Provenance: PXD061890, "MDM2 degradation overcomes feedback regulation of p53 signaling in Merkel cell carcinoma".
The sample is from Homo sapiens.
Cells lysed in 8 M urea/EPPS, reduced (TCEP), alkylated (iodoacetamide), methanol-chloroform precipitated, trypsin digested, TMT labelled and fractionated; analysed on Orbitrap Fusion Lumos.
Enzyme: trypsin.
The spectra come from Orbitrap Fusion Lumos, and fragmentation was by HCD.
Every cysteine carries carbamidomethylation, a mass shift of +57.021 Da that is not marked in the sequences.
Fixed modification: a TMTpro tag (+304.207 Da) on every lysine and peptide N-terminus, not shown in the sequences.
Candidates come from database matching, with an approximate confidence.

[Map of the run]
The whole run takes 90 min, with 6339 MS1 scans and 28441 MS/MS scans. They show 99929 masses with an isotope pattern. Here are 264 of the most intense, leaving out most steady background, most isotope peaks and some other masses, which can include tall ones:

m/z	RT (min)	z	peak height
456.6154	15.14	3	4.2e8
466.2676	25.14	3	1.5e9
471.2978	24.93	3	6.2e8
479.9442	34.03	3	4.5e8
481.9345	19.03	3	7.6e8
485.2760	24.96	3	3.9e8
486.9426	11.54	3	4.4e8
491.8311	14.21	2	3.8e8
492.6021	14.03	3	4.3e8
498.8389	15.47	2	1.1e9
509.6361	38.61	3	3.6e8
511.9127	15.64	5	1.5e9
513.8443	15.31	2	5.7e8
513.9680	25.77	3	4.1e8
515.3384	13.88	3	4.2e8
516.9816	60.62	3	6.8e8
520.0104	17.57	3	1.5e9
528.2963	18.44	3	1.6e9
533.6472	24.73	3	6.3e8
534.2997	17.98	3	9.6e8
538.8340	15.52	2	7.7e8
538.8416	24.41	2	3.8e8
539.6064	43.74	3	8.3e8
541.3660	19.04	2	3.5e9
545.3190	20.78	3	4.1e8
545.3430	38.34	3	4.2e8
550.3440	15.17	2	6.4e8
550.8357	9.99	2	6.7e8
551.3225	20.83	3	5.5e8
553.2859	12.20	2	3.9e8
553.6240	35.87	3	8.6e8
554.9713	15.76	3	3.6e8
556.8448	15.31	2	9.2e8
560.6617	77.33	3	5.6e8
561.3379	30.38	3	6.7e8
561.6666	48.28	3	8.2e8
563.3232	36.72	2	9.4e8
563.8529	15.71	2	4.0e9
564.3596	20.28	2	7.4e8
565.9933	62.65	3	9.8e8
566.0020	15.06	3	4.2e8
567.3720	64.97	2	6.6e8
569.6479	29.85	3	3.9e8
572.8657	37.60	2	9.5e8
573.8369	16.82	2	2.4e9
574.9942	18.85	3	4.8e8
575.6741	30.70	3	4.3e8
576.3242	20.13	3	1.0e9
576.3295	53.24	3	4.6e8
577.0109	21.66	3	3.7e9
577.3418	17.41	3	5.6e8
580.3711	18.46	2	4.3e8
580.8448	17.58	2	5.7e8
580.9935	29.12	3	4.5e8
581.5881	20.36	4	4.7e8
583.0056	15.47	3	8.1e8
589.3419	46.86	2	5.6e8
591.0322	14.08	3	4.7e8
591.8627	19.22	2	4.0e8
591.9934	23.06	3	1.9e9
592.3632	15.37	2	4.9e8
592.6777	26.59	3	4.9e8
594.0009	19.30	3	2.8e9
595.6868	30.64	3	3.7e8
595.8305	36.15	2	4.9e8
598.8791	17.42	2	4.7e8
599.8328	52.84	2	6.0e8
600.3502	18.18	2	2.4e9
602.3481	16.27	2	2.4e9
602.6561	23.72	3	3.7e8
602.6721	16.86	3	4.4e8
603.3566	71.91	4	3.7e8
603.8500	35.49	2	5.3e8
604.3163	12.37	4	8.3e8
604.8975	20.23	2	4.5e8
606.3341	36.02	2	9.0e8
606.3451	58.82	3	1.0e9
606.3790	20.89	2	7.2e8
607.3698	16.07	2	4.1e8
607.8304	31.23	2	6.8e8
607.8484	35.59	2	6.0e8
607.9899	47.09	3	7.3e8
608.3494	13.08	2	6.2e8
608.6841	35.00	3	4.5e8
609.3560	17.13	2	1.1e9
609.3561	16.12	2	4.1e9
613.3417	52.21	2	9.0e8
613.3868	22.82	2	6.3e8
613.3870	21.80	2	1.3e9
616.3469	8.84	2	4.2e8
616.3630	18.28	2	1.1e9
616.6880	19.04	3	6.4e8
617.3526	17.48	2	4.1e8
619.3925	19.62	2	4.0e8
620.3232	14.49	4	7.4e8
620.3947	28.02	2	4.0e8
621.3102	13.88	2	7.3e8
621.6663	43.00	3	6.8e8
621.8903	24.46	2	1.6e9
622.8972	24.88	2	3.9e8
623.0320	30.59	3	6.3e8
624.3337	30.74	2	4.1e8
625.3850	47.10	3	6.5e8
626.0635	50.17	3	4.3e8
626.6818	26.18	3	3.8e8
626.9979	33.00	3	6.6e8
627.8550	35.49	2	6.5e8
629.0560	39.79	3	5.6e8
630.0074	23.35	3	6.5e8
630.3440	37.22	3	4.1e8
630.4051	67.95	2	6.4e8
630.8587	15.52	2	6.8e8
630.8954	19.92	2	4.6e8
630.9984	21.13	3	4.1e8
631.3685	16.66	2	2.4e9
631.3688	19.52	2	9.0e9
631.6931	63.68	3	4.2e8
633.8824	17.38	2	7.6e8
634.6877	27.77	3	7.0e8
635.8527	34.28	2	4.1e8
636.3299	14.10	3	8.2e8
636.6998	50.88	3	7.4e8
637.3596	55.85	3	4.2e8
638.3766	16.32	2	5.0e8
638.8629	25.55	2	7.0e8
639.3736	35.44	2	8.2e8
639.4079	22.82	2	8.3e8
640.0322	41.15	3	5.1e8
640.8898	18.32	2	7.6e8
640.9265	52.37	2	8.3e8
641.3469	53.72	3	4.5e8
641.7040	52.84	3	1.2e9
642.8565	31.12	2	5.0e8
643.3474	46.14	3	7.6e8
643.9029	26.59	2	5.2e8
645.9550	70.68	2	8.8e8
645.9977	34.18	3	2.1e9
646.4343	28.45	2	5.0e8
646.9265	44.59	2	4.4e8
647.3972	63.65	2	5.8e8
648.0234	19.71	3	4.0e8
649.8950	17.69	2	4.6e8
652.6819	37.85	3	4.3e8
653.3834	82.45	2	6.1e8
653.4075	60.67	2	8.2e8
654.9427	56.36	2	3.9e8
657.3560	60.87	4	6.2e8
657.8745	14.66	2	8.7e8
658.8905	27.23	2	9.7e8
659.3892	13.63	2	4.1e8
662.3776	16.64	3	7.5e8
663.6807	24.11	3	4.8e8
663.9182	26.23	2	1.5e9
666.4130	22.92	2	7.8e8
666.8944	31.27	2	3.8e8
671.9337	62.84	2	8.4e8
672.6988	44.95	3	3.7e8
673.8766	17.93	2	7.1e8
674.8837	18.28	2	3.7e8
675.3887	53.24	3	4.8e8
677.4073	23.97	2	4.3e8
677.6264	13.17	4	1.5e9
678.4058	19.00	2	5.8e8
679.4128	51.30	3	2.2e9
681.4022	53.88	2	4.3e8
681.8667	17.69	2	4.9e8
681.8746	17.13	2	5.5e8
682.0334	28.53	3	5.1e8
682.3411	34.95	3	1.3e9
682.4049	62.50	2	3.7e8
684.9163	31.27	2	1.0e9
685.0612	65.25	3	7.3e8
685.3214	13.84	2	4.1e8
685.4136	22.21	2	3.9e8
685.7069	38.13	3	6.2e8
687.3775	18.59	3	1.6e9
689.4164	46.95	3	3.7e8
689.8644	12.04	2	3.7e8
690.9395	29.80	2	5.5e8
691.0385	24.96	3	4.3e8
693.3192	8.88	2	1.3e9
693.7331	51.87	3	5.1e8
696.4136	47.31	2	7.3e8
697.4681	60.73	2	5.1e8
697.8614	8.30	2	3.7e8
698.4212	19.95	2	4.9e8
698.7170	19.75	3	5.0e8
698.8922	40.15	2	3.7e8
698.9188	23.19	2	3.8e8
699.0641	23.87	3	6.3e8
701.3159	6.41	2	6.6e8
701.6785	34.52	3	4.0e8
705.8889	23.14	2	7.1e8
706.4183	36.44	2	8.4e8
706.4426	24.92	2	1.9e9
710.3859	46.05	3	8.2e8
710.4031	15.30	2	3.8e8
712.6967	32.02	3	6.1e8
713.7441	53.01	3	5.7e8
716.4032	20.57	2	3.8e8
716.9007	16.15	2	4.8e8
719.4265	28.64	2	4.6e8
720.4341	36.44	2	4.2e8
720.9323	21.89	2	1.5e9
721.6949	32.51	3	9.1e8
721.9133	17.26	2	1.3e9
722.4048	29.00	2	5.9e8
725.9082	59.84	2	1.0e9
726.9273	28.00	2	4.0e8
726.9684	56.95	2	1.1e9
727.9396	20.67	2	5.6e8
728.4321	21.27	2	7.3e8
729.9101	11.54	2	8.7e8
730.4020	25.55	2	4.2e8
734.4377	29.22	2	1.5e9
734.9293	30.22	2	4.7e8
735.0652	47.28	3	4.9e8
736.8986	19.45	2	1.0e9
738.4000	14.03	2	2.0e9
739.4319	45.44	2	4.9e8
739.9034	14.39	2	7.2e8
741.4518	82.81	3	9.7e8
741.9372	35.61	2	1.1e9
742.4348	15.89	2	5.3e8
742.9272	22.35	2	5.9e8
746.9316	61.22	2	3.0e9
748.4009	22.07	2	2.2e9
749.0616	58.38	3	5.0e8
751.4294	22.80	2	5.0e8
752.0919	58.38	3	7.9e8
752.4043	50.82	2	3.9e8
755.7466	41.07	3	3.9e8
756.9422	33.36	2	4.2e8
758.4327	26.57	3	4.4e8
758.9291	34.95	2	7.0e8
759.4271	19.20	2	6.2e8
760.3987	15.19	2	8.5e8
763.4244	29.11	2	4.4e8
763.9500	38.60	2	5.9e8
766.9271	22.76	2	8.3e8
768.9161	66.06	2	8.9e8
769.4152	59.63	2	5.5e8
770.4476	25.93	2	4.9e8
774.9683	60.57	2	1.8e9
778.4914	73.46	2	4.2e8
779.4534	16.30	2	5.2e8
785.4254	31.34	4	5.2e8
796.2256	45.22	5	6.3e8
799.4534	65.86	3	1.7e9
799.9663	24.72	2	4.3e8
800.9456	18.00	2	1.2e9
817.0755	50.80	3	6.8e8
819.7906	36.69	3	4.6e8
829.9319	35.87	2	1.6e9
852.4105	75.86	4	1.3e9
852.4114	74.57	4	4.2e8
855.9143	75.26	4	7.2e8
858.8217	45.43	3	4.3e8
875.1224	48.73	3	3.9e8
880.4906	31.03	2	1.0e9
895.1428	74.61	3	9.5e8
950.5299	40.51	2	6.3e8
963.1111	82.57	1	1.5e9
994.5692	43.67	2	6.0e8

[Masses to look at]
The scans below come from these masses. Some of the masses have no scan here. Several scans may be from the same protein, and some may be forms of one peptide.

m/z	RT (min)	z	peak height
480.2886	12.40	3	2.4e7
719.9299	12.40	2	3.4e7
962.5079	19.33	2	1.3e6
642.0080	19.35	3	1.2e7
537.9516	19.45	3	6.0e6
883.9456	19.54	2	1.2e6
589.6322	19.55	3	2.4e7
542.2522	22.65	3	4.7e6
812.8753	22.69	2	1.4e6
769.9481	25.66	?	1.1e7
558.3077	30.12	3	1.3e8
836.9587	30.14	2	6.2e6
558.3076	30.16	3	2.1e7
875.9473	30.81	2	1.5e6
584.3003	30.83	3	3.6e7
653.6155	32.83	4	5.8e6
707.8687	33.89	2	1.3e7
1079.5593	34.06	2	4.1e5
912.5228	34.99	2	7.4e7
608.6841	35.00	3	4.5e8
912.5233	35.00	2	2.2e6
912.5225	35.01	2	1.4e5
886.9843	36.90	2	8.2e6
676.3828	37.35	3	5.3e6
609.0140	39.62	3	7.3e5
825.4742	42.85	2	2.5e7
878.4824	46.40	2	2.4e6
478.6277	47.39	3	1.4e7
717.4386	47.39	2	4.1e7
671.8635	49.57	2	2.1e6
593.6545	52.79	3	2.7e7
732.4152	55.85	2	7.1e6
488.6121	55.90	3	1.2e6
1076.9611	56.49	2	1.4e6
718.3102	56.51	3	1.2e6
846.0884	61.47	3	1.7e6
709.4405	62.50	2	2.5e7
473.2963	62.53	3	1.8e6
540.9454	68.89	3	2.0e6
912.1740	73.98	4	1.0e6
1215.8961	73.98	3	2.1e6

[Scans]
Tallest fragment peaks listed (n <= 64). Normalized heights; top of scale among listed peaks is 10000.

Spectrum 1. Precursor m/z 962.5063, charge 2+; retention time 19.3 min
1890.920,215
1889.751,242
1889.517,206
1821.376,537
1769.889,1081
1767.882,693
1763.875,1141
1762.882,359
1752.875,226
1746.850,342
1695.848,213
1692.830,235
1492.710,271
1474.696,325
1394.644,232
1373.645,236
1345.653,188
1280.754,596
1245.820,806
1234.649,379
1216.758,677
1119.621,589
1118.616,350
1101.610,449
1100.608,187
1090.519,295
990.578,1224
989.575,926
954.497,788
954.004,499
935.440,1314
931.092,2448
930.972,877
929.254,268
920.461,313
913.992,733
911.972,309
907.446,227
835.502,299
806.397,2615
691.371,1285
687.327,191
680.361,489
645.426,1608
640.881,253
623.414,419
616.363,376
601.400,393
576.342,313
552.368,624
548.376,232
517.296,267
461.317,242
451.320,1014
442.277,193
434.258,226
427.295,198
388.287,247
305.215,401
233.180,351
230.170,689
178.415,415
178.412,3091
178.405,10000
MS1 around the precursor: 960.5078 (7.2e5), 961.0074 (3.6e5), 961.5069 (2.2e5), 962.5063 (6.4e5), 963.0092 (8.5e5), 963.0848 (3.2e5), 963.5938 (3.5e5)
Peak assignments:
451.320,y1 +K
552.368,y2 +T
835.502,y4 +PW
989.575,y6 +PG
1118.616,y7 +E
461.317,b1 +R
576.342,b2 +D
691.371,b3 +D
806.397,b4 +D
935.440,b5 +E
1100.608,y7-H2O
907.446,a5
305.215,tag ion
Best hit: RDDDEPGPWTK (confidence 0.99)
Protein: E3 ubiquitin-protein ligase UHRF1 (UHRF1, Q96T88)

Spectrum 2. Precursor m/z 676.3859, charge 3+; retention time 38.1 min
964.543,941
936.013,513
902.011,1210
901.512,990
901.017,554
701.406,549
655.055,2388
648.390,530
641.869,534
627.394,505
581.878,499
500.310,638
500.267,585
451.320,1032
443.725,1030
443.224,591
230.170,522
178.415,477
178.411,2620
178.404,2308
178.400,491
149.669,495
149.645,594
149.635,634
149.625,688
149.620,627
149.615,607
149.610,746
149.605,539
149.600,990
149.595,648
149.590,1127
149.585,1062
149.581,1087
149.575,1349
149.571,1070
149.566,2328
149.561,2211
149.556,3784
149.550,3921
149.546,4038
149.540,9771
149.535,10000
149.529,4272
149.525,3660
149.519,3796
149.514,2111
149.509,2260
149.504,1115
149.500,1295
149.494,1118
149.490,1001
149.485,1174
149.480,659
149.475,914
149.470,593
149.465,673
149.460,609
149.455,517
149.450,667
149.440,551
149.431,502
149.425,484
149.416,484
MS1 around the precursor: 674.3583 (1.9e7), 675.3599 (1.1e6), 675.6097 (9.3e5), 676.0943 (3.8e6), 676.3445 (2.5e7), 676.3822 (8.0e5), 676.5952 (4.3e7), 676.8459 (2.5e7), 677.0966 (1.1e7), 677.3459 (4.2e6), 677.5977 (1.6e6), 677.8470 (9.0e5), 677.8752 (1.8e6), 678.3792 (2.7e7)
Peak assignments:
451.320,y1 +K
500.310,b3 2+ +DKF
641.869,b6 2+ +PGE
964.543,y6-CH4SO
655.055,precursor-CH4SO 3+
Best hit: DKFPGEFM[Oxidation]K (confidence 0.85); anything else (confidence 0.15)
Protein: FACT complex subunit SPT16 (SUPT16H, Q9Y5B9)

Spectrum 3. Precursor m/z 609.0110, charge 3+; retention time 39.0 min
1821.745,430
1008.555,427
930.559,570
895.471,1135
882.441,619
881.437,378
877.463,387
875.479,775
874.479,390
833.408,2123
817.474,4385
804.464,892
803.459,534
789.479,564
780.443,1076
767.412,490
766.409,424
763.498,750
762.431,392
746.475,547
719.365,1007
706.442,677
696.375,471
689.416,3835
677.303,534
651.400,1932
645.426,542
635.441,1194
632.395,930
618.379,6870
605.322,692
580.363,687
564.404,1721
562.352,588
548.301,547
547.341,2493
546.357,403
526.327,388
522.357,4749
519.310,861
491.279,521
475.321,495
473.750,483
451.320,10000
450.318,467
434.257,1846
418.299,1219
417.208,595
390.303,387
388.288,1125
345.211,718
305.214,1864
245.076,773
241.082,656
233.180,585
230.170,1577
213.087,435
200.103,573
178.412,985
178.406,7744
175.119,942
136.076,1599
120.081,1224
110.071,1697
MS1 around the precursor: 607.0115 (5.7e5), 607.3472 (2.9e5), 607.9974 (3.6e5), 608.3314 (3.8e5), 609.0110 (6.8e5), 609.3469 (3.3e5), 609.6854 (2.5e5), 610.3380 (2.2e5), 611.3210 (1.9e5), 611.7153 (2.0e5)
Peak assignments:
451.320,y1 +K
522.357,y2 +A
651.400,y3 +E
780.443,y4 +E
895.471,y5 +N[Deamidated]
1008.555,y6 +L
434.257,b1 +E
547.341,b2 +L
618.379,b3 +A
689.416,b4 +A
817.474,b5 +Q
930.559,b6 +L
762.431,y4-H2O
877.463,y5-H2O
789.479,a5
200.103,internal AQ
245.076,internal N[Deamidated]E
305.214,tag ion
Best hit: ELAAQLN[Deamidated]EEAK (confidence 0.99)
Protein: FACT complex subunit SPT16 (SUPT16H, Q9Y5B9)

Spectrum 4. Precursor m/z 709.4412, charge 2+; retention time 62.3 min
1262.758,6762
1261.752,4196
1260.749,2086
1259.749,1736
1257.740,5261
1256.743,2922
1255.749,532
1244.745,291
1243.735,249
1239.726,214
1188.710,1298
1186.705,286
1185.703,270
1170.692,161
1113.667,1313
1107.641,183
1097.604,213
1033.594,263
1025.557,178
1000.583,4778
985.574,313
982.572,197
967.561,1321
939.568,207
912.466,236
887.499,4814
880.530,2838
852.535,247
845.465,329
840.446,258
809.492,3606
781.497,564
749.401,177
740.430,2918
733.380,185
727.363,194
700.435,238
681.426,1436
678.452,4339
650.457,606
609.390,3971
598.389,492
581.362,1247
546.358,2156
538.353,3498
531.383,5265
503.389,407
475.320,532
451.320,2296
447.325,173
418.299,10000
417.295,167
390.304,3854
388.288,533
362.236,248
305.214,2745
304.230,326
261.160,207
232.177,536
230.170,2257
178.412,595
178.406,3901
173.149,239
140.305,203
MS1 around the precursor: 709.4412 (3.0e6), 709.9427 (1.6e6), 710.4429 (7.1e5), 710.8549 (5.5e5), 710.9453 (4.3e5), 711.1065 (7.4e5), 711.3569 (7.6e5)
Peak assignments:
451.320,y1 +K
538.353,y2 +S
609.390,y3 +A
740.430,y4 +M
887.499,y5 +F
1000.583,y6 +I
418.299,b1 +I
531.383,b2 +I
678.452,b3 +F
809.492,b4 +M
880.530,b5 +A
967.561,b6 +S
982.572,y6-H2O
390.304,a1
503.389,a2
650.457,a3
781.497,a4
852.535,a5
939.568,a6
700.435,precursor-H2O 2+
261.160,internal IF
305.214,tag ion
Best hit: IIFMASK (confidence 0.99)
Protein: FACT complex subunit SPT16 (SUPT16H, Q9Y5B9)

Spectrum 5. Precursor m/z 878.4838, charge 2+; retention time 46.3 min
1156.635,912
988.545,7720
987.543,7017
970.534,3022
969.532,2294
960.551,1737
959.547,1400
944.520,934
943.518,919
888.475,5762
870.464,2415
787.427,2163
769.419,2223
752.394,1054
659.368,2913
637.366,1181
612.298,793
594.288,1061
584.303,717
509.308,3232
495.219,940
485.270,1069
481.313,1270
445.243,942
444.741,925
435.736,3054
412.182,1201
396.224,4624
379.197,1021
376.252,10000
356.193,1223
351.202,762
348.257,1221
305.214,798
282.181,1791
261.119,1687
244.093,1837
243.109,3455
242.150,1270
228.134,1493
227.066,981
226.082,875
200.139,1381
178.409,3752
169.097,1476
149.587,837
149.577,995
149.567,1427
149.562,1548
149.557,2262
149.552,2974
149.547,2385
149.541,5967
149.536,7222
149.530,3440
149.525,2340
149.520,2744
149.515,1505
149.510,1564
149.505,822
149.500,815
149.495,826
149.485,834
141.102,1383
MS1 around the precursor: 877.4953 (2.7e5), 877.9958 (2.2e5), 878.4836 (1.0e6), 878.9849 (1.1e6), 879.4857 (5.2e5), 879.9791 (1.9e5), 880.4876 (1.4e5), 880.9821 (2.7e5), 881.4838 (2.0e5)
Peak assignments:
261.119,y2 +QN
769.419,y7
969.532,y9 +TV
376.252,b1 +A
659.368,b4 +PGE
787.427,b5 +Q
888.475,b6 +T
987.543,b7 +V
243.109,y2-H2O
244.093,y2-NH3
356.193,y3-H2O
584.303,y5-NH3
752.394,y7-NH3
870.464,b6-H2O
348.257,a1
959.547,a7
282.181,internal PAL
396.224,internal PALN
412.182,internal PGEQ
509.308,internal PALNL
612.298,internal PGEQTV
637.366,internal PALNLQ
305.214,tag ion
988.545,b7 iso1
Best hit: APGEQTVPALNLQN (confidence 0.80); anything else (confidence 0.20)
Protein: FACT complex subunit SPT16 (SUPT16H, Q9Y5B9), if the peptide is right

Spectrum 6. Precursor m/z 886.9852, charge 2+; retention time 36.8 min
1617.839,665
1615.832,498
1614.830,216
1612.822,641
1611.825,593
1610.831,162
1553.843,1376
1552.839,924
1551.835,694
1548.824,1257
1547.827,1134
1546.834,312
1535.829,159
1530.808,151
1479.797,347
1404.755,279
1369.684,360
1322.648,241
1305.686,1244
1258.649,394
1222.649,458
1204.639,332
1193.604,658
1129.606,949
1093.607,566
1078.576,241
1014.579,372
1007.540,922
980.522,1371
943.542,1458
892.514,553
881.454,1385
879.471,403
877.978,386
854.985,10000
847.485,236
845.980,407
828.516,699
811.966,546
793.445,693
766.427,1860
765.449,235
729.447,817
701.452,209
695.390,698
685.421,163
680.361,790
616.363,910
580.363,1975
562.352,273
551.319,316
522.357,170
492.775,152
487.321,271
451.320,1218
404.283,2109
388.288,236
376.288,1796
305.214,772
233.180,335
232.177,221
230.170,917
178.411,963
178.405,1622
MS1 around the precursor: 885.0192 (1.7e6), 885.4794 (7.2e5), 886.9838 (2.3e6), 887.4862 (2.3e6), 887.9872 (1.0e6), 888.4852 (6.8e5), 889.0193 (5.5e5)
Peak assignments:
451.320,y1 +K
580.363,y2 +E
695.390,y3 +D
766.427,y4 +A
881.454,y5 +D
980.522,y6 +V
1093.607,y7 +I
1222.649,y8 +E
1369.684,y9 +M[Oxidation]
404.283,b1 +V
551.319,b2 +M[Oxidation]
680.361,b3 +E
793.445,b4 +I
892.514,b5 +V
1007.540,b6 +D
1078.576,b7 +A
1193.604,b8 +D
1322.648,b9 +E
562.352,y2-H2O
1204.639,y8-H2O
1305.686,y9-CH4SO
487.321,b2-CH4SO
616.363,b3-CH4SO
729.447,b4-CH4SO
828.516,b5-CH4SO
943.542,b6-CH4SO
1014.579,b7-CH4SO
1129.606,b8-CH4SO
1258.649,b9-CH4SO
376.288,a1
765.449,a4
854.985,precursor-CH4SO 2+
877.978,precursor-H2O 2+
305.214,tag ion
Best hit: VM[Oxidation]EIVDADEK (confidence 0.99)
Protein: FACT complex subunit SPT16 (SUPT16H, Q9Y5B9)

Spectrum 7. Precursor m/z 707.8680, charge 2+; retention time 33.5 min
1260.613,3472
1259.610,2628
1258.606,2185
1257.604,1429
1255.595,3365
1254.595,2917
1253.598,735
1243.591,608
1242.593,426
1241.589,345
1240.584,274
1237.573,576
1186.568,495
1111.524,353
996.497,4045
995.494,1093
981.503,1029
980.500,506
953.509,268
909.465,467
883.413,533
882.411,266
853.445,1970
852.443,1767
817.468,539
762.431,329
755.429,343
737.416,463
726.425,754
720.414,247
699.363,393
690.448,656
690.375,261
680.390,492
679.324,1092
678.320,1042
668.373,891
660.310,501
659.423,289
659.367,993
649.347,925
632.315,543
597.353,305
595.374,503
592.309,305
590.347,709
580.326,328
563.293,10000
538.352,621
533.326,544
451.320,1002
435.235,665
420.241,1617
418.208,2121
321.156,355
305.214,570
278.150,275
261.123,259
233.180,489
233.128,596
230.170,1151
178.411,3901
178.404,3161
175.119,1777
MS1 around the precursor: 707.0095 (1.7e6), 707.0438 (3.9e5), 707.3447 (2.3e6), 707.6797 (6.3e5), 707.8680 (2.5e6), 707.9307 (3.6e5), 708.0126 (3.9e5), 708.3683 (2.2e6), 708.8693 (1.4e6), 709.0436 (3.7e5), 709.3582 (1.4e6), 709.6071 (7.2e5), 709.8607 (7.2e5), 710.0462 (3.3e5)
Peak assignments:
175.119,y1 +R
435.235,y3 +PY
563.293,y5 +GA
678.320,y6 +N[Deamidated]
882.411,y8 +GF
995.494,y9 +L
420.241,b1 +D
533.326,b2 +L
590.347,b3 +G
737.416,b4 +F
852.443,b5 +N[Deamidated]
909.465,b6 +G
980.500,b7 +A
321.156,y2-NH3
418.208,y3-NH3
305.214,tag ion
Best hit: DLGFN[Deamidated]GAPYR (confidence 0.99)
Protein: FACT complex subunit SPT16 (SUPT16H, Q9Y5B9)

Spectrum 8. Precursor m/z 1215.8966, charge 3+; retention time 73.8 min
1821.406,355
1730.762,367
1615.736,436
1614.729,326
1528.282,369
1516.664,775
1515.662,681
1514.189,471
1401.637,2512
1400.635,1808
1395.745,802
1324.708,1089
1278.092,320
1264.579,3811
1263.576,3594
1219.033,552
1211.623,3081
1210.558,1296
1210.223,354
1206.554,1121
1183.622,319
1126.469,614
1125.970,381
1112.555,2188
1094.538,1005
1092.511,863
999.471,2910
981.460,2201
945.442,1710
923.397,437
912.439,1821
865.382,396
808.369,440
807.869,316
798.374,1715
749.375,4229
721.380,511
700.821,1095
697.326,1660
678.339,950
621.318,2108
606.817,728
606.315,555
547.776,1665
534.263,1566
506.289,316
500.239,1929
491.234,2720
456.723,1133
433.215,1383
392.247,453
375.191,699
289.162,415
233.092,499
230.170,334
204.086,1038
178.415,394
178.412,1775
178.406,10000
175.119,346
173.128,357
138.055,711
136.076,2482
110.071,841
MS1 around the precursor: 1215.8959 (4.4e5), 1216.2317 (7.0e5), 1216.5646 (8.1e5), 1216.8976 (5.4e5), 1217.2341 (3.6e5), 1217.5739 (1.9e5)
Peak assignments:
175.119,y1 +R
289.162,y3 +GG
433.215,y5 +GS
534.263,y6 +T
697.326,y7 +Y
798.374,y8 +T
945.442,y9 +F
1092.511,y10 +F
1206.554,y11 +N
1263.576,y12 +G
1400.635,y13 +H
700.821,y13 2+
1515.662,y14 +D
1614.729,y15 +V
807.869,y15 2+
865.382,y16 2+ +D
1125.970,y21 2+
392.247,b1 +S
506.289,b2 +N
621.318,b3 +D
678.339,b4 +G
749.375,b5 +A
912.439,b6 +Y
999.471,b7 +S
1112.555,b8 +L
1211.623,b9 +V
1324.708,b10 +L
1395.745,b11 +A
981.460,b7-H2O
1094.538,b8-H2O
721.380,a5
1183.622,a9
1210.223,precursor-NH3 3+
110.071,imm(H)
136.076,imm(Y)
808.369,y15 2+ iso1
1126.469,y21 2+ iso1
1210.558,precursor-NH3 3+ iso1
1264.579,y12 iso1
1401.637,y13 iso1
1516.664,y14 iso1
1615.736,y15 iso1
Best hit: SNDGAYSLVLAGGYEDDVDHGNFFTYTGSGGR (confidence 0.99)
Protein: E3 ubiquitin-protein ligase UHRF1 (UHRF1, Q96T88)

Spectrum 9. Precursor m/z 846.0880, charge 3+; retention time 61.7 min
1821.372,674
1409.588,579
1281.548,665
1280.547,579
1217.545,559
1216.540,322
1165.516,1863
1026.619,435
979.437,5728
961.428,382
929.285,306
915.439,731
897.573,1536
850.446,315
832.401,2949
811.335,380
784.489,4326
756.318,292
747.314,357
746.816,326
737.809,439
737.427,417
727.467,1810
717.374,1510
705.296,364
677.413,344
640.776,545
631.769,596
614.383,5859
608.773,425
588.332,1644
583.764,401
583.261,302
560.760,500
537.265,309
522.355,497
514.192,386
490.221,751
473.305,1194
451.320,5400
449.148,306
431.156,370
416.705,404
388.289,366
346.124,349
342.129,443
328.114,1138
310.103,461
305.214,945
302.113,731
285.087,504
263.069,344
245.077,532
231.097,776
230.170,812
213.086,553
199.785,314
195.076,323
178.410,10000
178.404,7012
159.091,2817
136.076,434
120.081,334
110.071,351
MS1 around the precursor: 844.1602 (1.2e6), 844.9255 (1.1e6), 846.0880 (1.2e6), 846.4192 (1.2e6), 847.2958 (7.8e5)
Peak assignments:
451.320,y1 +K
614.383,y2 +Y
727.467,y3 +L
784.489,y4 +G
897.573,y5 +L
1026.619,y6 +E
473.305,b2 +PA
588.332,b3 +D
717.374,b4 +E
832.401,b5 +D
979.437,b6 +M[Oxidation]
1165.516,b7 +W
1280.547,b8 +D
1409.588,b9 +E
915.439,b6-CH4SO
961.428,b6-H2O
1216.540,b8-CH4SO
213.086,internal ET-H2O
231.097,internal ET
245.077,internal DE
263.069,internal DM[Oxidation]
302.113,internal WD
328.114,internal DET-H2O
346.124,internal DET
431.156,internal WDE
449.148,internal DM[Oxidation]W
136.076,imm(Y)
159.091,imm(W)
305.214,tag ion
1281.548,b8 iso1
Best hit: PADEDM[Oxidation]WDETELGLYK (confidence 0.99)
Protein: E3 ubiquitin-protein ligase UHRF1 (UHRF1, Q96T88)

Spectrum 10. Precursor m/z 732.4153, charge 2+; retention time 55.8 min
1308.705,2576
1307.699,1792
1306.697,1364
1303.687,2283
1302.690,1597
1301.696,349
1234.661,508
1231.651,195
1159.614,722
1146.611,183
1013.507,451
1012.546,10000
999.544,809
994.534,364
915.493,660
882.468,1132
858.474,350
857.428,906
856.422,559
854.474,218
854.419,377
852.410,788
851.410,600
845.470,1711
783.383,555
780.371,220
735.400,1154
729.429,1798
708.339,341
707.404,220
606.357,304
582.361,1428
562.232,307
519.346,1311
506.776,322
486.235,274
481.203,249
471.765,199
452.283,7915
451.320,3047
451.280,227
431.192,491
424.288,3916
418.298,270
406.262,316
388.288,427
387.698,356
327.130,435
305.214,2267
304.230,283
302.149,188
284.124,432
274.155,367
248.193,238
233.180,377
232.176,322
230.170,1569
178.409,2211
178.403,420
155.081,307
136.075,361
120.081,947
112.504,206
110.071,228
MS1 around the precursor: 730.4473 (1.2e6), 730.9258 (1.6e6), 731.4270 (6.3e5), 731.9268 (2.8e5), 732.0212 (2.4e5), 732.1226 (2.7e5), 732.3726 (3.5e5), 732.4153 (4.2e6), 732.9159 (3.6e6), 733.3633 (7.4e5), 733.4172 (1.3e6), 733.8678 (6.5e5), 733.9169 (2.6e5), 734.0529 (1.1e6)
Peak assignments:
451.320,y1 +K
582.361,y2 +M
729.429,y3 +F
858.474,y4 +E
915.493,y5 +G
1012.546,y6 +P
506.776,y6 2+
452.283,b1 +F
606.357,b3 +PG
735.400,b4 +E
882.468,b5 +F
1013.507,b6 +M
994.534,y6-H2O
424.288,a1
707.404,a4
854.474,a5
155.081,internal PG
284.124,internal PGE
431.192,internal PGEF
562.232,internal PGEFM
120.081,imm(F)
305.214,tag ion
Best hit: FPGEFMK (confidence 0.99)
Protein: FACT complex subunit SPT16 (SUPT16H, Q9Y5B9)

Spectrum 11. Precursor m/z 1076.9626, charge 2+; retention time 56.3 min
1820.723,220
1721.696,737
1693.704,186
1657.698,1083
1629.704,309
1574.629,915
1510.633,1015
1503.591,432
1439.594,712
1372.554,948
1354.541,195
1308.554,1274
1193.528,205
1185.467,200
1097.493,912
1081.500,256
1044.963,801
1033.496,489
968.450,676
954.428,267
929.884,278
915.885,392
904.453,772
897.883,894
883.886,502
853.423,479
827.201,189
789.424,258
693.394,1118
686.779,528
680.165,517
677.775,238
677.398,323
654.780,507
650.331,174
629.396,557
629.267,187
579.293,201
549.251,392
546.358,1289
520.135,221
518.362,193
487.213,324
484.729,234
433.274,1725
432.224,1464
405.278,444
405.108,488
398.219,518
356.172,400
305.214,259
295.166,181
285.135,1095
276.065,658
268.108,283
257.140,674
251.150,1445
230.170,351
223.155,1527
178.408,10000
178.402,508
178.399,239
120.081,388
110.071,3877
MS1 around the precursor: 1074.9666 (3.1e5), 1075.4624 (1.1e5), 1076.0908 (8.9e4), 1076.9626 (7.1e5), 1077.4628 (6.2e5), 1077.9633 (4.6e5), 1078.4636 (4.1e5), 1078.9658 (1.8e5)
Peak assignments:
295.166,y2 +IY
432.224,y3 +H
579.293,y4 +F
650.331,y5 +A
1185.467,y9
433.274,b1 +Q
546.358,b2 +L
693.394,b3 +M[Oxidation]
853.423,b4 +C
968.450,b5 +D
1097.493,b6 +E
1372.554,b8 +CD
1503.591,b9 +M
1574.629,b10 +A
1721.696,b11 +F
929.884,b12 2+ +H
629.396,b3-CH4SO
789.424,b4-CH4SO
904.453,b5-CH4SO
1033.496,b6-CH4SO
1193.528,b7-CH4SO
1308.554,b8-CH4SO
1354.541,b8-H2O
1439.594,b9-CH4SO
1510.633,b10-CH4SO
1657.698,b11-CH4SO
405.278,a1
518.362,a2
1693.704,a11
1044.963,precursor-CH4SO 2+
356.172,internal AFH
398.219,internal FHI
405.108,internal CDE
487.213,internal MAFH
520.135,internal DECD
110.071,imm(H)
120.081,imm(F)
305.214,tag ion
Best hit: QLM[Oxidation]CDECDMAFHIY (confidence 0.99)
Protein: E3 ubiquitin-protein ligase UHRF1 (UHRF1, Q96T88)

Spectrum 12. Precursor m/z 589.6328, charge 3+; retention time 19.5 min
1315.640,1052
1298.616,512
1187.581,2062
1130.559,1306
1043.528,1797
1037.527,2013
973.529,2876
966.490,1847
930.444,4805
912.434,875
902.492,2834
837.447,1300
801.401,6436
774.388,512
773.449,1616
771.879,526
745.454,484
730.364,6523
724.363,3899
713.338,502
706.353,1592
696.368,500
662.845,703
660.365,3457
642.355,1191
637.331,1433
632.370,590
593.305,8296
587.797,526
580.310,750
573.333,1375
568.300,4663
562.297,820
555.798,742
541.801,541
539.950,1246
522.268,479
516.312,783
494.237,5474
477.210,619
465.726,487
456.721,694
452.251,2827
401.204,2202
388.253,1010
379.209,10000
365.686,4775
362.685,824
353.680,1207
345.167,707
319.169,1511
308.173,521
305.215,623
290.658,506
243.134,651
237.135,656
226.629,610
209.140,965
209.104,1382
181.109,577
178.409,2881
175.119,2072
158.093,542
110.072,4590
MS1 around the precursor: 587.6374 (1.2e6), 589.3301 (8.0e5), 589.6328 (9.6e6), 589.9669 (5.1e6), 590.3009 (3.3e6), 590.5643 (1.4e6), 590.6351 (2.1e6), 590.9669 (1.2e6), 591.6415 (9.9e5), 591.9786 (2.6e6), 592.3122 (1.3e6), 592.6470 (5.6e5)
Peak assignments:
175.119,y1 +R
379.209,y3 +GF
494.237,y4 +N[Deamidated]
593.305,y5 +V
730.364,y6 +H
365.686,y6 2+
801.401,y7 +A
401.204,y7 2+
930.444,y8 +E
465.726,y8 2+
1043.528,y9 +L
522.268,y9 2+
1130.559,y10 +S
1187.581,y11 +G
1315.640,y12 +Q
452.251,b1 +M[Oxidation]
580.310,b2 +Q
637.331,b3 +G
724.363,b4 +S
837.447,b5 +L
966.490,b6 +E
1037.527,b7 +A
587.797,b8 2+ +H
158.093,y1-NH3
477.210,y4-NH3
713.338,y6-NH3
912.434,y8-H2O
456.721,y8-H2O 2+
1298.616,y12-NH3
516.312,b2-CH4SO
562.297,b2-H2O
573.333,b3-CH4SO
660.365,b4-CH4SO
706.353,b4-H2O
773.449,b5-CH4SO
902.492,b6-CH4SO
973.529,b7-CH4SO
696.368,a4
568.300,precursor-CH4SO 3+
181.109,internal AH-CO
209.104,internal AH
209.140,internal HV-CO
237.135,internal HV
243.134,internal LE
308.173,internal AHV
110.072,imm(H)
305.215,tag ion
Best hit: M[Oxidation]QGSLEAHVN[Deamidated]GFR (confidence 0.99)
Protein: FACT complex subunit SPT16 (SUPT16H, Q9Y5B9)

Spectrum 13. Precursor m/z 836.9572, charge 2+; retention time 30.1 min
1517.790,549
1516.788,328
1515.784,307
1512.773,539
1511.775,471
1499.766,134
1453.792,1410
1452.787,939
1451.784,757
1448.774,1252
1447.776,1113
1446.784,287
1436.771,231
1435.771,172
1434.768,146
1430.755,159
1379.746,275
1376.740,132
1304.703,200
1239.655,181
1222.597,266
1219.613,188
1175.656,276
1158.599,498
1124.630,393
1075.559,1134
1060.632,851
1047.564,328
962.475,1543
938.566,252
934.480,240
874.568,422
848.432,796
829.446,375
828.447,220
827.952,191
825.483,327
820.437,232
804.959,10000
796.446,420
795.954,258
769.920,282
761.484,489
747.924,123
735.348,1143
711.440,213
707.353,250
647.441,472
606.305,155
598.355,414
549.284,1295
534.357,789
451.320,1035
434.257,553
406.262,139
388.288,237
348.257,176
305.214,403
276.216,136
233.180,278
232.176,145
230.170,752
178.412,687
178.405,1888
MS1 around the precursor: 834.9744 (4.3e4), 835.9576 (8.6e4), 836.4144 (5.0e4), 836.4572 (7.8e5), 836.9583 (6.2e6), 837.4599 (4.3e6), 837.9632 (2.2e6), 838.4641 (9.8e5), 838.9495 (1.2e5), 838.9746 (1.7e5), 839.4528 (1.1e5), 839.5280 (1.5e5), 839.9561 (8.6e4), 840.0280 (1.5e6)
Peak assignments:
451.320,y1 +K
598.355,y2 +M[Oxidation]
711.440,y3 +L
825.483,y4 +N
938.566,y5 +L
1124.630,y7 +GE
1239.655,y8 +D
434.257,b1 +E
549.284,b2 +D
606.305,b3 +G
735.348,b4 +E
848.432,b5 +L
962.475,b6 +N
1075.559,b7 +L
1222.597,b8 +M[Oxidation]
534.357,y2-CH4SO
647.441,y3-CH4SO
761.484,y4-CH4SO
874.568,y5-CH4SO
1060.632,y7-CH4SO
1175.656,y8-CH4SO
1158.599,b8-CH4SO
406.262,a1
707.353,a4
820.437,a5
934.480,a6
1047.564,a7
804.959,precursor-CH4SO 2+
827.952,precursor-H2O 2+
828.447,precursor-NH3 2+
305.214,tag ion
Best hit: EDGELNLM[Oxidation]K (confidence 0.99)
Protein: FACT complex subunit SPT16 (SUPT16H, Q9Y5B9)

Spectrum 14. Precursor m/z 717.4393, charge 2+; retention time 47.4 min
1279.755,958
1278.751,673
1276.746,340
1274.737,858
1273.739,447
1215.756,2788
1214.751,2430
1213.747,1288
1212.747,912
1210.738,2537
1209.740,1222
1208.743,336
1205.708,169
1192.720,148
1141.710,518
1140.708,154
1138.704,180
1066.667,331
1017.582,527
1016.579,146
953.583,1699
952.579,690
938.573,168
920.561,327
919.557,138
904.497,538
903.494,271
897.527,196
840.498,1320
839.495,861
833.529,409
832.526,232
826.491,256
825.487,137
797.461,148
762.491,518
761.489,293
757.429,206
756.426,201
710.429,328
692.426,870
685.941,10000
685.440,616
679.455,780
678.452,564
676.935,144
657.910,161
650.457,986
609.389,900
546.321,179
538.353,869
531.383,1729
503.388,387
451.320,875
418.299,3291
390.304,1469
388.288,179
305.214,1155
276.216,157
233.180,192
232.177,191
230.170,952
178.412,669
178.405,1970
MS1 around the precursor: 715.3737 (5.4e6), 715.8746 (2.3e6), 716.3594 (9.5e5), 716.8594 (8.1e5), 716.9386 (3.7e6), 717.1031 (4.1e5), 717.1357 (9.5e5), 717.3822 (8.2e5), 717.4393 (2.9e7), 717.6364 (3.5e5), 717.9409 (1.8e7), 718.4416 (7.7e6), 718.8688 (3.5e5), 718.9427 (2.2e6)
Against scan 4, this peptide measures about 16.00 Da heavier. Shared peaks include that scan's b1, b2, b3, y1, y2 and y3. Moved by the same mass: that scan's b4 to 825.487, y4 to 756.426, y5 to 903.494, y6 to 1016.579.
Peak assignments:
451.320,y1 +K
538.353,y2 +S
609.389,y3 +A
756.426,y4 +M[Oxidation]
903.494,y5 +F
1016.579,y6 +I
418.299,b1 +I
531.383,b2 +I
678.452,b3 +F
825.487,b4 +M[Oxidation]
692.426,y4-CH4SO
839.495,y5-CH4SO
952.579,y6-CH4SO
761.489,b4-CH4SO
832.526,b5-CH4SO
919.557,b6-CH4SO
390.304,a1
503.388,a2
650.457,a3
685.440,precursor-CH4SO 2+
305.214,tag ion
Best hit: IIFM[Oxidation]ASK (confidence 0.99)
Protein: FACT complex subunit SPT16 (SUPT16H, Q9Y5B9)

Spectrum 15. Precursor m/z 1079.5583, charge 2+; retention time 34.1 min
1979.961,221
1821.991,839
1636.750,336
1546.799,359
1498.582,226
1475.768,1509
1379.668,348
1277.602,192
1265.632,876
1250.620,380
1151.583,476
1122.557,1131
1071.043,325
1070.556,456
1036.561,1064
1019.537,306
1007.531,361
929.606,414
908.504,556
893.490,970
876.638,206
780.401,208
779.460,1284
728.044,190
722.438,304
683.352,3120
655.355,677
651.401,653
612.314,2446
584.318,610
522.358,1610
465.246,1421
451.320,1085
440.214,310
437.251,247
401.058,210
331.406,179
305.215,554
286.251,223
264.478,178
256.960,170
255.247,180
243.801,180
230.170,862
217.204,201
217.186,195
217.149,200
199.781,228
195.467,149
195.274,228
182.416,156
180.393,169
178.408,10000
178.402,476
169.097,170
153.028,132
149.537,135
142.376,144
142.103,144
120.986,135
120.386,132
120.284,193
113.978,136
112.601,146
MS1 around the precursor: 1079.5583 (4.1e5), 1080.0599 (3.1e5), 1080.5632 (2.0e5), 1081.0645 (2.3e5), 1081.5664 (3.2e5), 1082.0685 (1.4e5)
Peak assignments:
451.320,y1 +K
522.358,y2 +A
651.401,y3 +E
722.438,y4 +A
779.460,y5 +G
908.504,y6 +E
1036.561,y7 +Q
1151.583,y8 +D
1265.632,y9 +N
1475.768,y11 +PI
1546.799,y12 +A
465.246,b1 +C
612.314,b2 +F
683.352,b3 +A
780.401,b4 +P
893.490,b5 +I
1007.531,b6 +N
1122.557,b7 +D
1250.620,b8 +Q
1379.668,b9 +E
1636.750,b12 +GAE
1019.537,y7-NH3
437.251,a1
584.318,a2
655.355,a3
1070.556,precursor-H2O 2+
1071.043,precursor-NH3 2+
169.097,internal AP
440.214,internal PIND
305.215,tag ion
Best hit: CFAPINDQEGAEAK (confidence 0.99)
Protein: E3 ubiquitin-protein ligase UHRF1 (UHRF1, Q96T88)

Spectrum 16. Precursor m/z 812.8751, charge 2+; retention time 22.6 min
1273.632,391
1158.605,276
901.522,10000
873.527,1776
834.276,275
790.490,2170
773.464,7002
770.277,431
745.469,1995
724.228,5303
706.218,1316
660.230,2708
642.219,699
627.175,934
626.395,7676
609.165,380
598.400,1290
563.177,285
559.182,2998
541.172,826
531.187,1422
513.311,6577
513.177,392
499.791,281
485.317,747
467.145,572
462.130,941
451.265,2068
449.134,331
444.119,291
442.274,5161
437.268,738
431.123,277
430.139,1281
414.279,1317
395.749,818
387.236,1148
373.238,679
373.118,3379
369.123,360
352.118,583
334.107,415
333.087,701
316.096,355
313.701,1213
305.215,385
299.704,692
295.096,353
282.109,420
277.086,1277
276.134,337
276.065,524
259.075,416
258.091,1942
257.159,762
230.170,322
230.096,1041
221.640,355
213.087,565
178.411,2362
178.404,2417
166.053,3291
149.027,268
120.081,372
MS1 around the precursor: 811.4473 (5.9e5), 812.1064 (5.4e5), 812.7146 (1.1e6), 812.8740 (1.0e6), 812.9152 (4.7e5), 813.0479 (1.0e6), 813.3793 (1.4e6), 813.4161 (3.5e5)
Peak assignments:
166.053,y1 +M[Oxidation]
295.096,y2 +E
352.118,y3 +G
467.145,y4 +D
627.175,y5 +C
724.228,y6 +P
442.274,b1 +H
513.311,b2 +A
626.395,b3 +L
773.464,b4 +F
901.522,b5 +Q
451.265,b5 2+
499.791,b6 2+ +P
1158.605,b7 +C
1273.632,b8 +D
277.086,y2-H2O
334.107,y3-H2O
449.134,y4-H2O
563.177,y5-CH4SO
609.165,y5-H2O
660.230,y6-CH4SO
706.218,y6-H2O
834.276,y7-H2O
414.279,a1
485.317,a2
598.400,a3
745.469,a4
873.527,a5
230.096,internal PC-CO
258.091,internal PC
276.065,internal CD
276.134,internal FQ
333.087,internal CDG
373.118,internal PCD
430.139,internal PCDG
462.130,internal CDGE
559.182,internal PCDGE
120.081,imm(F)
305.215,tag ion
Best hit: HALFQPCDGEM[Oxidation] (confidence 0.99)
Protein: FACT complex subunit SPT16 (SUPT16H, Q9Y5B9)

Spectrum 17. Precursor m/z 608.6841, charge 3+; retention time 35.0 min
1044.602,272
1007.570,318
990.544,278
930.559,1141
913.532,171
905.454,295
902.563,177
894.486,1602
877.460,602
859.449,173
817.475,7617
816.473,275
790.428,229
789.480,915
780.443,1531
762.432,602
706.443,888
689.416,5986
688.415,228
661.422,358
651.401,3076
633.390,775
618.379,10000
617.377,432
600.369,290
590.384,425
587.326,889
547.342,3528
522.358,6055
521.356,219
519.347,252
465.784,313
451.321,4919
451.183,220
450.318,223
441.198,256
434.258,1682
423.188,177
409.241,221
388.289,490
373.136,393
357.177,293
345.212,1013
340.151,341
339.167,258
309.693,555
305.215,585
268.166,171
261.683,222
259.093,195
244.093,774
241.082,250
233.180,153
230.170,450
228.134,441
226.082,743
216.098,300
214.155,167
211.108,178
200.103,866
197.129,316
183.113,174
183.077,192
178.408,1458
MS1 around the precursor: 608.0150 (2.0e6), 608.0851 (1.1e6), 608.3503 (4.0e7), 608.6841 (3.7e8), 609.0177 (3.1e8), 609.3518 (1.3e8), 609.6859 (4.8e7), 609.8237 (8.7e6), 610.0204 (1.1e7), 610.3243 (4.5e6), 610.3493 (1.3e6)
Against scan 3, this peptide measures about 0.98 Da lighter. The peaks in common include scan 3's b3, b4, b5, b6, y1, y2, y3 and y4. Shifted by that mass: that scan's y5 to 894.486, y6 to 1007.570.
Peak assignments:
451.321,y1 +K
522.358,y2 +A
261.683,y2 2+
651.401,y3 +E
780.443,y4 +E
894.486,y5 +N
1007.570,y6 +L
434.258,b1 +E
547.342,b2 +L
618.379,b3 +A
689.416,b4 +A
817.475,b5 +Q
930.559,b6 +L
1044.602,b7 +N
633.390,y3-H2O
762.432,y4-H2O
877.460,y5-NH3
990.544,y6-NH3
600.369,b3-H2O
913.532,b6-NH3
519.347,a2
590.384,a3
661.422,a4
789.480,a5
902.563,a6
200.103,internal AQ
216.098,internal NE-CO
226.082,internal NE-H2O
228.134,internal LN
241.082,internal EE-H2O
244.093,internal NE
259.093,internal EE
339.167,internal LNE-H2O
357.177,internal LNE
373.136,internal NEE
305.215,tag ion
Best hit: ELAAQLNEEAK (confidence 0.99)
Protein: FACT complex subunit SPT16 (SUPT16H, Q9Y5B9)

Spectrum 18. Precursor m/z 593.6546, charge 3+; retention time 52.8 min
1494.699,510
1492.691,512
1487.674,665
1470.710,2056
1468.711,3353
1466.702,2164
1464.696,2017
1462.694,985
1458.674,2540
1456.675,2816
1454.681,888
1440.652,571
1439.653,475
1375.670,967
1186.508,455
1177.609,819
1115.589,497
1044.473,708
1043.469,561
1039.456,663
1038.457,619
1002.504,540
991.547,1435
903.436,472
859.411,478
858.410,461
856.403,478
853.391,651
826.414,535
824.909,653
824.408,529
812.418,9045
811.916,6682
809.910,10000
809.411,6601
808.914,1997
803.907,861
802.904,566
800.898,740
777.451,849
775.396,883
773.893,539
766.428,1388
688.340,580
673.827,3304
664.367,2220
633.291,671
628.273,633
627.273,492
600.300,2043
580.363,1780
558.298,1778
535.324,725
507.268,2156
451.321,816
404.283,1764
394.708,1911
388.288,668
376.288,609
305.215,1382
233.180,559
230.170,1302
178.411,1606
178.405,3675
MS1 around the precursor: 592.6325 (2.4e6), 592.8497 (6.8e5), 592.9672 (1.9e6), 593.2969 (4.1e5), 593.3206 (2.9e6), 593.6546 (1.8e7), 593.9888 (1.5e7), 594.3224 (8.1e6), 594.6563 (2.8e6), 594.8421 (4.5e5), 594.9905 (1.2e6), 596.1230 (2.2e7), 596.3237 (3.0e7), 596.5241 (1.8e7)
Peak assignments:
451.321,y1 +K
580.363,y2 +E
766.428,y4 +AD
903.436,y5 +D[Cation:Na]
1002.504,y6 +V
1115.589,y7 +I
558.298,y7 2+
1375.670,y9 +ME
688.340,y9 2+
404.283,b1 +V
535.324,b2 +M
664.367,b3 +E
777.451,b4 +I
376.288,a1
305.215,tag ion
Best hit: VMEIVDADEK and a sodium ion in place of a proton (+21.982 Da), position not fixed by the fragments (confidence 0.40); anything else (confidence 0.60)
Protein: FACT complex subunit SPT16 (SUPT16H, Q9Y5B9), if the peptide is right

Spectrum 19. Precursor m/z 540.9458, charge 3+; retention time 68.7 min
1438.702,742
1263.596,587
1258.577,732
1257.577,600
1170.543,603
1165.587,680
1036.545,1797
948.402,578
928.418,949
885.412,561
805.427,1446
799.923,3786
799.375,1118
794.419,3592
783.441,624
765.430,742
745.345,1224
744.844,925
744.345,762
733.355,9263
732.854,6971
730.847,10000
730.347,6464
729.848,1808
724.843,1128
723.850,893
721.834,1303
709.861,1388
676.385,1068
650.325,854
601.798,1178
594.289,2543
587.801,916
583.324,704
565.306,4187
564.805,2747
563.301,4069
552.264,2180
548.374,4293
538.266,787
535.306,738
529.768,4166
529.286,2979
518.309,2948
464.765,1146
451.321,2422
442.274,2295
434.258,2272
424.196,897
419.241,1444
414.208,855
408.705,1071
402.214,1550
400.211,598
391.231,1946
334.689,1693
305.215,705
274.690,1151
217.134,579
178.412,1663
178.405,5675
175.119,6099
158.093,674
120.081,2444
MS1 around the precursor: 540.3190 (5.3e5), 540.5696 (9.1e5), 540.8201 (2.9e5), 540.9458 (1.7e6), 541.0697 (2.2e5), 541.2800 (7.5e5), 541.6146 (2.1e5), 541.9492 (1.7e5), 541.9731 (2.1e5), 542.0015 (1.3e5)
Peak assignments:
175.119,y1 +R
419.241,y3 +PF
518.309,y4 +V
794.419,y6 +FE
529.768,y8 2+ +LE[Cation:Na]
594.289,y9 2+ +E
434.258,b1 +E
563.301,b2 +E
676.385,b3 +L
158.093,y1-NH3
402.214,y3-NH3
928.418,y7-NH3
1170.543,y9-NH3
535.306,a2
120.081,imm(F)
305.215,tag ion
Best hit: EELEFEVPFR + a sodium ion in place of a proton (+21.982 Da) (site open) (confidence 0.90)
Protein: FACT complex subunit SPT16 (SUPT16H, Q9Y5B9)

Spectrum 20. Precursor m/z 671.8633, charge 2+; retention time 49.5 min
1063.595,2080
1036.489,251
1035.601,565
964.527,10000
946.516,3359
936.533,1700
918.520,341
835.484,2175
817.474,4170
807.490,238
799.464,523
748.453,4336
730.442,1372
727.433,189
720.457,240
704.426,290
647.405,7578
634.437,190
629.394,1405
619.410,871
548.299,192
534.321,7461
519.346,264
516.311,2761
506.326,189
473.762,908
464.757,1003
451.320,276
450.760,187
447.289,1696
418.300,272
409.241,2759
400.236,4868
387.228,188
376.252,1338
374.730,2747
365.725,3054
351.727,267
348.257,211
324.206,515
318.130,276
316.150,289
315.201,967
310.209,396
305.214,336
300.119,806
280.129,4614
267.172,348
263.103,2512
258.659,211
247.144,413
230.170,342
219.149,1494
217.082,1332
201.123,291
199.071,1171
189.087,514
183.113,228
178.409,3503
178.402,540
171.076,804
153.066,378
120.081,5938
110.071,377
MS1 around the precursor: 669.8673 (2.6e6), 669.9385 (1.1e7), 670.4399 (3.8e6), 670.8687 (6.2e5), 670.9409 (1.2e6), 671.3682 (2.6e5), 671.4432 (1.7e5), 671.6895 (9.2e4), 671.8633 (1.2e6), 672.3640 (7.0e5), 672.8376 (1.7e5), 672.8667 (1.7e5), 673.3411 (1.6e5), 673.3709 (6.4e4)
Peak assignments:
280.129,y2 +FN
376.252,b1 +A
447.289,b2 +A
534.321,b3 +S
647.405,b4 +I
748.453,b5 +T
835.484,b6 +S
964.527,b7 +E
1063.595,b8 +V
263.103,y2-NH3
516.311,b3-H2O
629.394,b4-H2O
730.442,b5-H2O
817.474,b6-H2O
946.516,b7-H2O
348.257,a1
506.326,a3
619.410,a4
720.457,a5
807.490,a6
936.533,a7
1035.601,a8
171.076,internal TS-H2O
183.113,internal SI-H2O
189.087,internal TS
199.071,internal SE-H2O
201.123,internal SI
217.082,internal SE
219.149,internal VF-CO
247.144,internal VF
300.119,internal TSE-H2O
316.150,internal SEV
318.130,internal TSE
120.081,imm(F)
305.214,tag ion
Best hit: AASITSEVFN (confidence 0.99)
Protein: FACT complex subunit SPT16 (SUPT16H, Q9Y5B9)

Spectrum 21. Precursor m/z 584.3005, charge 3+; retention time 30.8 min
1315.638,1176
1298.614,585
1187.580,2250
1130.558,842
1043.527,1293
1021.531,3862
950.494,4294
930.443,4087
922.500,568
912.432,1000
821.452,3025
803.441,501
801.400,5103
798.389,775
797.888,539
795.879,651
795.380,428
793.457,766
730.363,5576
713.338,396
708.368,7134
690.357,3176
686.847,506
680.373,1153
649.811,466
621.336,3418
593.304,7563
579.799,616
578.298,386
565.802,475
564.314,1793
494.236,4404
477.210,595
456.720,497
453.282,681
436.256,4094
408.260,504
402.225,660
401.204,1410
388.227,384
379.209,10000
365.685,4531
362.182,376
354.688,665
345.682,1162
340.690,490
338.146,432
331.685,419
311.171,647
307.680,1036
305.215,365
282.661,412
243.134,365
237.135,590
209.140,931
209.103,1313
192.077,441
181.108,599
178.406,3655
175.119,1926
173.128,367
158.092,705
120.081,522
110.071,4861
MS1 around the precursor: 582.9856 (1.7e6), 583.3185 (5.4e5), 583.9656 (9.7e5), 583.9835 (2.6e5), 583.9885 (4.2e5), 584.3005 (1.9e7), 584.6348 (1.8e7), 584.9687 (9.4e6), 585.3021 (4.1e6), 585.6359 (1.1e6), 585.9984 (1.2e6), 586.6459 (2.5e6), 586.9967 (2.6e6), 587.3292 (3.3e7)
Against scan 12, the neutral mass is about 16.00 Da lighter. The peaks in common include that scan's y6 2+, y7, y7 2+, y8, y9, y10, y11 and y12. Moved by the same mass: that scan's b1 to 436.256, b2 to 564.314, b3 to 621.336, b4 to 708.368, b5 to 821.452.
Peak assignments:
175.119,y1 +R
379.209,y3 +GF
494.236,y4 +N[Deamidated]
593.304,y5 +V
730.363,y6 +H
365.685,y6 2+
801.400,y7 +A
401.204,y7 2+
930.443,y8 +E
1043.527,y9 +L
1130.558,y10 +S
1187.580,y11 +G
1315.638,y12 +Q
436.256,b1 +M
564.314,b2 +Q
621.336,b3 +G
708.368,b4 +S
821.452,b5 +L
950.494,b6 +E
1021.531,b7 +A
579.799,b8 2+ +H
686.847,b10 2+ +VN[Deamidated]
158.092,y1-NH3
362.182,y3-NH3
477.210,y4-NH3
713.338,y6-NH3
912.432,y8-H2O
456.720,y8-H2O 2+
1298.614,y12-NH3
649.811,y12-NH3 2+
690.357,b4-H2O
803.441,b5-H2O
408.260,a1
680.373,a4
793.457,a5
922.500,a6
578.298,precursor-H2O 3+
181.108,internal AH-CO
209.103,internal AH
209.140,internal HV-CO
237.135,internal HV
243.134,internal LE
338.146,internal EAH
110.071,imm(H)
120.081,imm(F)
305.215,tag ion
Best hit: MQGSLEAHVN[Deamidated]GFR (confidence 0.99)
Protein: FACT complex subunit SPT16 (SUPT16H, Q9Y5B9)

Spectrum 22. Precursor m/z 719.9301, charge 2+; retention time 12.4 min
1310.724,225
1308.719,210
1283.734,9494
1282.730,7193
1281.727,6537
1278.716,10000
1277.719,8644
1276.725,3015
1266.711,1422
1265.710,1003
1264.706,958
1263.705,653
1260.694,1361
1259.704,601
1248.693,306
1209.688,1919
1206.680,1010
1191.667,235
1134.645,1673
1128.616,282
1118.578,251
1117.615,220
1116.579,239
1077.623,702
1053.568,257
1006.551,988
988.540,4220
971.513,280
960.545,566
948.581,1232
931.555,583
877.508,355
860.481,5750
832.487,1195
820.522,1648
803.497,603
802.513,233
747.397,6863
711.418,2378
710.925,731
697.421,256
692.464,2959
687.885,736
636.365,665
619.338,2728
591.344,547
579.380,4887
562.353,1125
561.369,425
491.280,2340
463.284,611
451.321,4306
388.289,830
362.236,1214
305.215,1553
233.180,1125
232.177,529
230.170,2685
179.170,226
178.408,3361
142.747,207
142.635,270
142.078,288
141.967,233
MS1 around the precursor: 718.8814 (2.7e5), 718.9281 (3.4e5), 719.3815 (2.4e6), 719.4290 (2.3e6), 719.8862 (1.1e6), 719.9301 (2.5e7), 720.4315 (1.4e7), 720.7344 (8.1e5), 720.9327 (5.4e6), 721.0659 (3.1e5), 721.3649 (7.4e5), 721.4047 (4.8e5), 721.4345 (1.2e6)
Peak assignments:
451.321,y1 +K
579.380,y2 +Q
692.464,y3 +I
820.522,y4 +Q
948.581,y5 +Q
1077.623,y6 +E
362.236,b1 +G
491.280,b2 +E
619.338,b3 +Q
747.397,b4 +Q
860.481,b5 +I
988.540,b6 +Q
561.369,y2-H2O
562.353,y2-NH3
802.513,y4-H2O
803.497,y4-NH3
931.555,y5-NH3
971.513,b6-NH3
463.284,a2
591.344,a3
832.487,a5
960.545,a6
710.925,precursor-H2O 2+
711.418,precursor-NH3 2+
305.215,tag ion
Best hit: GEQQIQK (confidence 0.99)
Protein: FACT complex subunit SPT16 (SUPT16H, Q9Y5B9)

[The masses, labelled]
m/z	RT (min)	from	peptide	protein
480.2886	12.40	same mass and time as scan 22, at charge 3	GEQQIQK	SUPT16H
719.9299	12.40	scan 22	GEQQIQK	SUPT16H
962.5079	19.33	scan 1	RDDDEPGPWTK	UHRF1
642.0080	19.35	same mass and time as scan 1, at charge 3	RDDDEPGPWTK	UHRF1
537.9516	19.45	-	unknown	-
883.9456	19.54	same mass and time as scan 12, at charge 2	M[Oxidation]QGSLEAHVN[Deamidated]GFR	SUPT16H
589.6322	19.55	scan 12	M[Oxidation]QGSLEAHVN[Deamidated]GFR	SUPT16H
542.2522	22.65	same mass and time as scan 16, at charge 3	HALFQPCDGEM[Oxidation]	SUPT16H
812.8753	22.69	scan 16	HALFQPCDGEM[Oxidation]	SUPT16H
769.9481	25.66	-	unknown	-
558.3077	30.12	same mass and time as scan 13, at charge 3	EDGELNLM[Oxidation]K	SUPT16H
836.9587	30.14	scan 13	EDGELNLM[Oxidation]K	SUPT16H
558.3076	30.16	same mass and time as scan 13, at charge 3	EDGELNLM[Oxidation]K	SUPT16H
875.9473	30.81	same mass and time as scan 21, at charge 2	MQGSLEAHVN[Deamidated]GFR	SUPT16H
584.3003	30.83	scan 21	MQGSLEAHVN[Deamidated]GFR	SUPT16H
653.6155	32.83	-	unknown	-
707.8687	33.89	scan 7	DLGFN[Deamidated]GAPYR	SUPT16H
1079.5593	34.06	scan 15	CFAPINDQEGAEAK	UHRF1
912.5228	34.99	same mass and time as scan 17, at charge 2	ELAAQLNEEAK	SUPT16H
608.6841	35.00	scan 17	ELAAQLNEEAK	SUPT16H
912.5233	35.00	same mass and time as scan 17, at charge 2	ELAAQLNEEAK	SUPT16H
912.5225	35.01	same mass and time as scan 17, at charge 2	ELAAQLNEEAK	SUPT16H
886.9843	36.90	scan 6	VM[Oxidation]EIVDADEK	SUPT16H
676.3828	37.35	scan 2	DKFPGEFM[Oxidation]K	SUPT16H
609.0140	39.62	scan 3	ELAAQLN[Deamidated]EEAK	SUPT16H
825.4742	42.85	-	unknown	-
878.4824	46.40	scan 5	APGEQTVPALNLQN (uncertain)	SUPT16H, if the peptide is right
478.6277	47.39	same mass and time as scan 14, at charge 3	IIFM[Oxidation]ASK	SUPT16H
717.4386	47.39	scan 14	IIFM[Oxidation]ASK	SUPT16H
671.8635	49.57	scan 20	AASITSEVFN	SUPT16H
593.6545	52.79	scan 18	VMEIVDADEK, carrying a sodium ion in place of a proton (+21.982 Da) at an undetermined site (only a guess)	SUPT16H, if the peptide is right
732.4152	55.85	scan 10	FPGEFMK	SUPT16H
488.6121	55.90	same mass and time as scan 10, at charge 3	FPGEFMK	SUPT16H
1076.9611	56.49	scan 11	QLM[Oxidation]CDECDMAFHIY	UHRF1
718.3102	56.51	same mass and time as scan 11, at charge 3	QLM[Oxidation]CDECDMAFHIY	UHRF1
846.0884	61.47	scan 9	PADEDM[Oxidation]WDETELGLYK	UHRF1
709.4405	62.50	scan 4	IIFMASK	SUPT16H
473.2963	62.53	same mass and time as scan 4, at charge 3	IIFMASK	SUPT16H
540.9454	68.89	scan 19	EELEFEVPFR and a sodium ion in place of a proton (+21.982 Da), position not fixed by the fragments	SUPT16H
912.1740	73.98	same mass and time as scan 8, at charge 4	SNDGAYSLVLAGGYEDDVDHGNFFTYTGSGGR	UHRF1
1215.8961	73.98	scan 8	SNDGAYSLVLAGGYEDDVDHGNFFTYTGSGGR	UHRF1

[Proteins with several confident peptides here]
- Scans 1, 8, 9, 11 and 15: 5 peptides of E3 ubiquitin-protein ligase UHRF1 (UHRF1, Q96T88). These scans cover residues 121-136, 330-343, 453-484, 512-525 and 582-592 of its 793 residues.
- Scans 2, 3, 4, 6, 7, 10, 12, 13, 14, 16, 17, 19, 20, 21 and 22: 12 peptides of FACT complex subunit SPT16 (SUPT16H, Q9Y5B9). These scans cover residues 73-79, 140-148, 176-184, 186-195, 202-211, 480-490, 498-504, 676-688, 706-716 and 793-812 of its 1047 residues. Scans 5 and 18 may belong here too.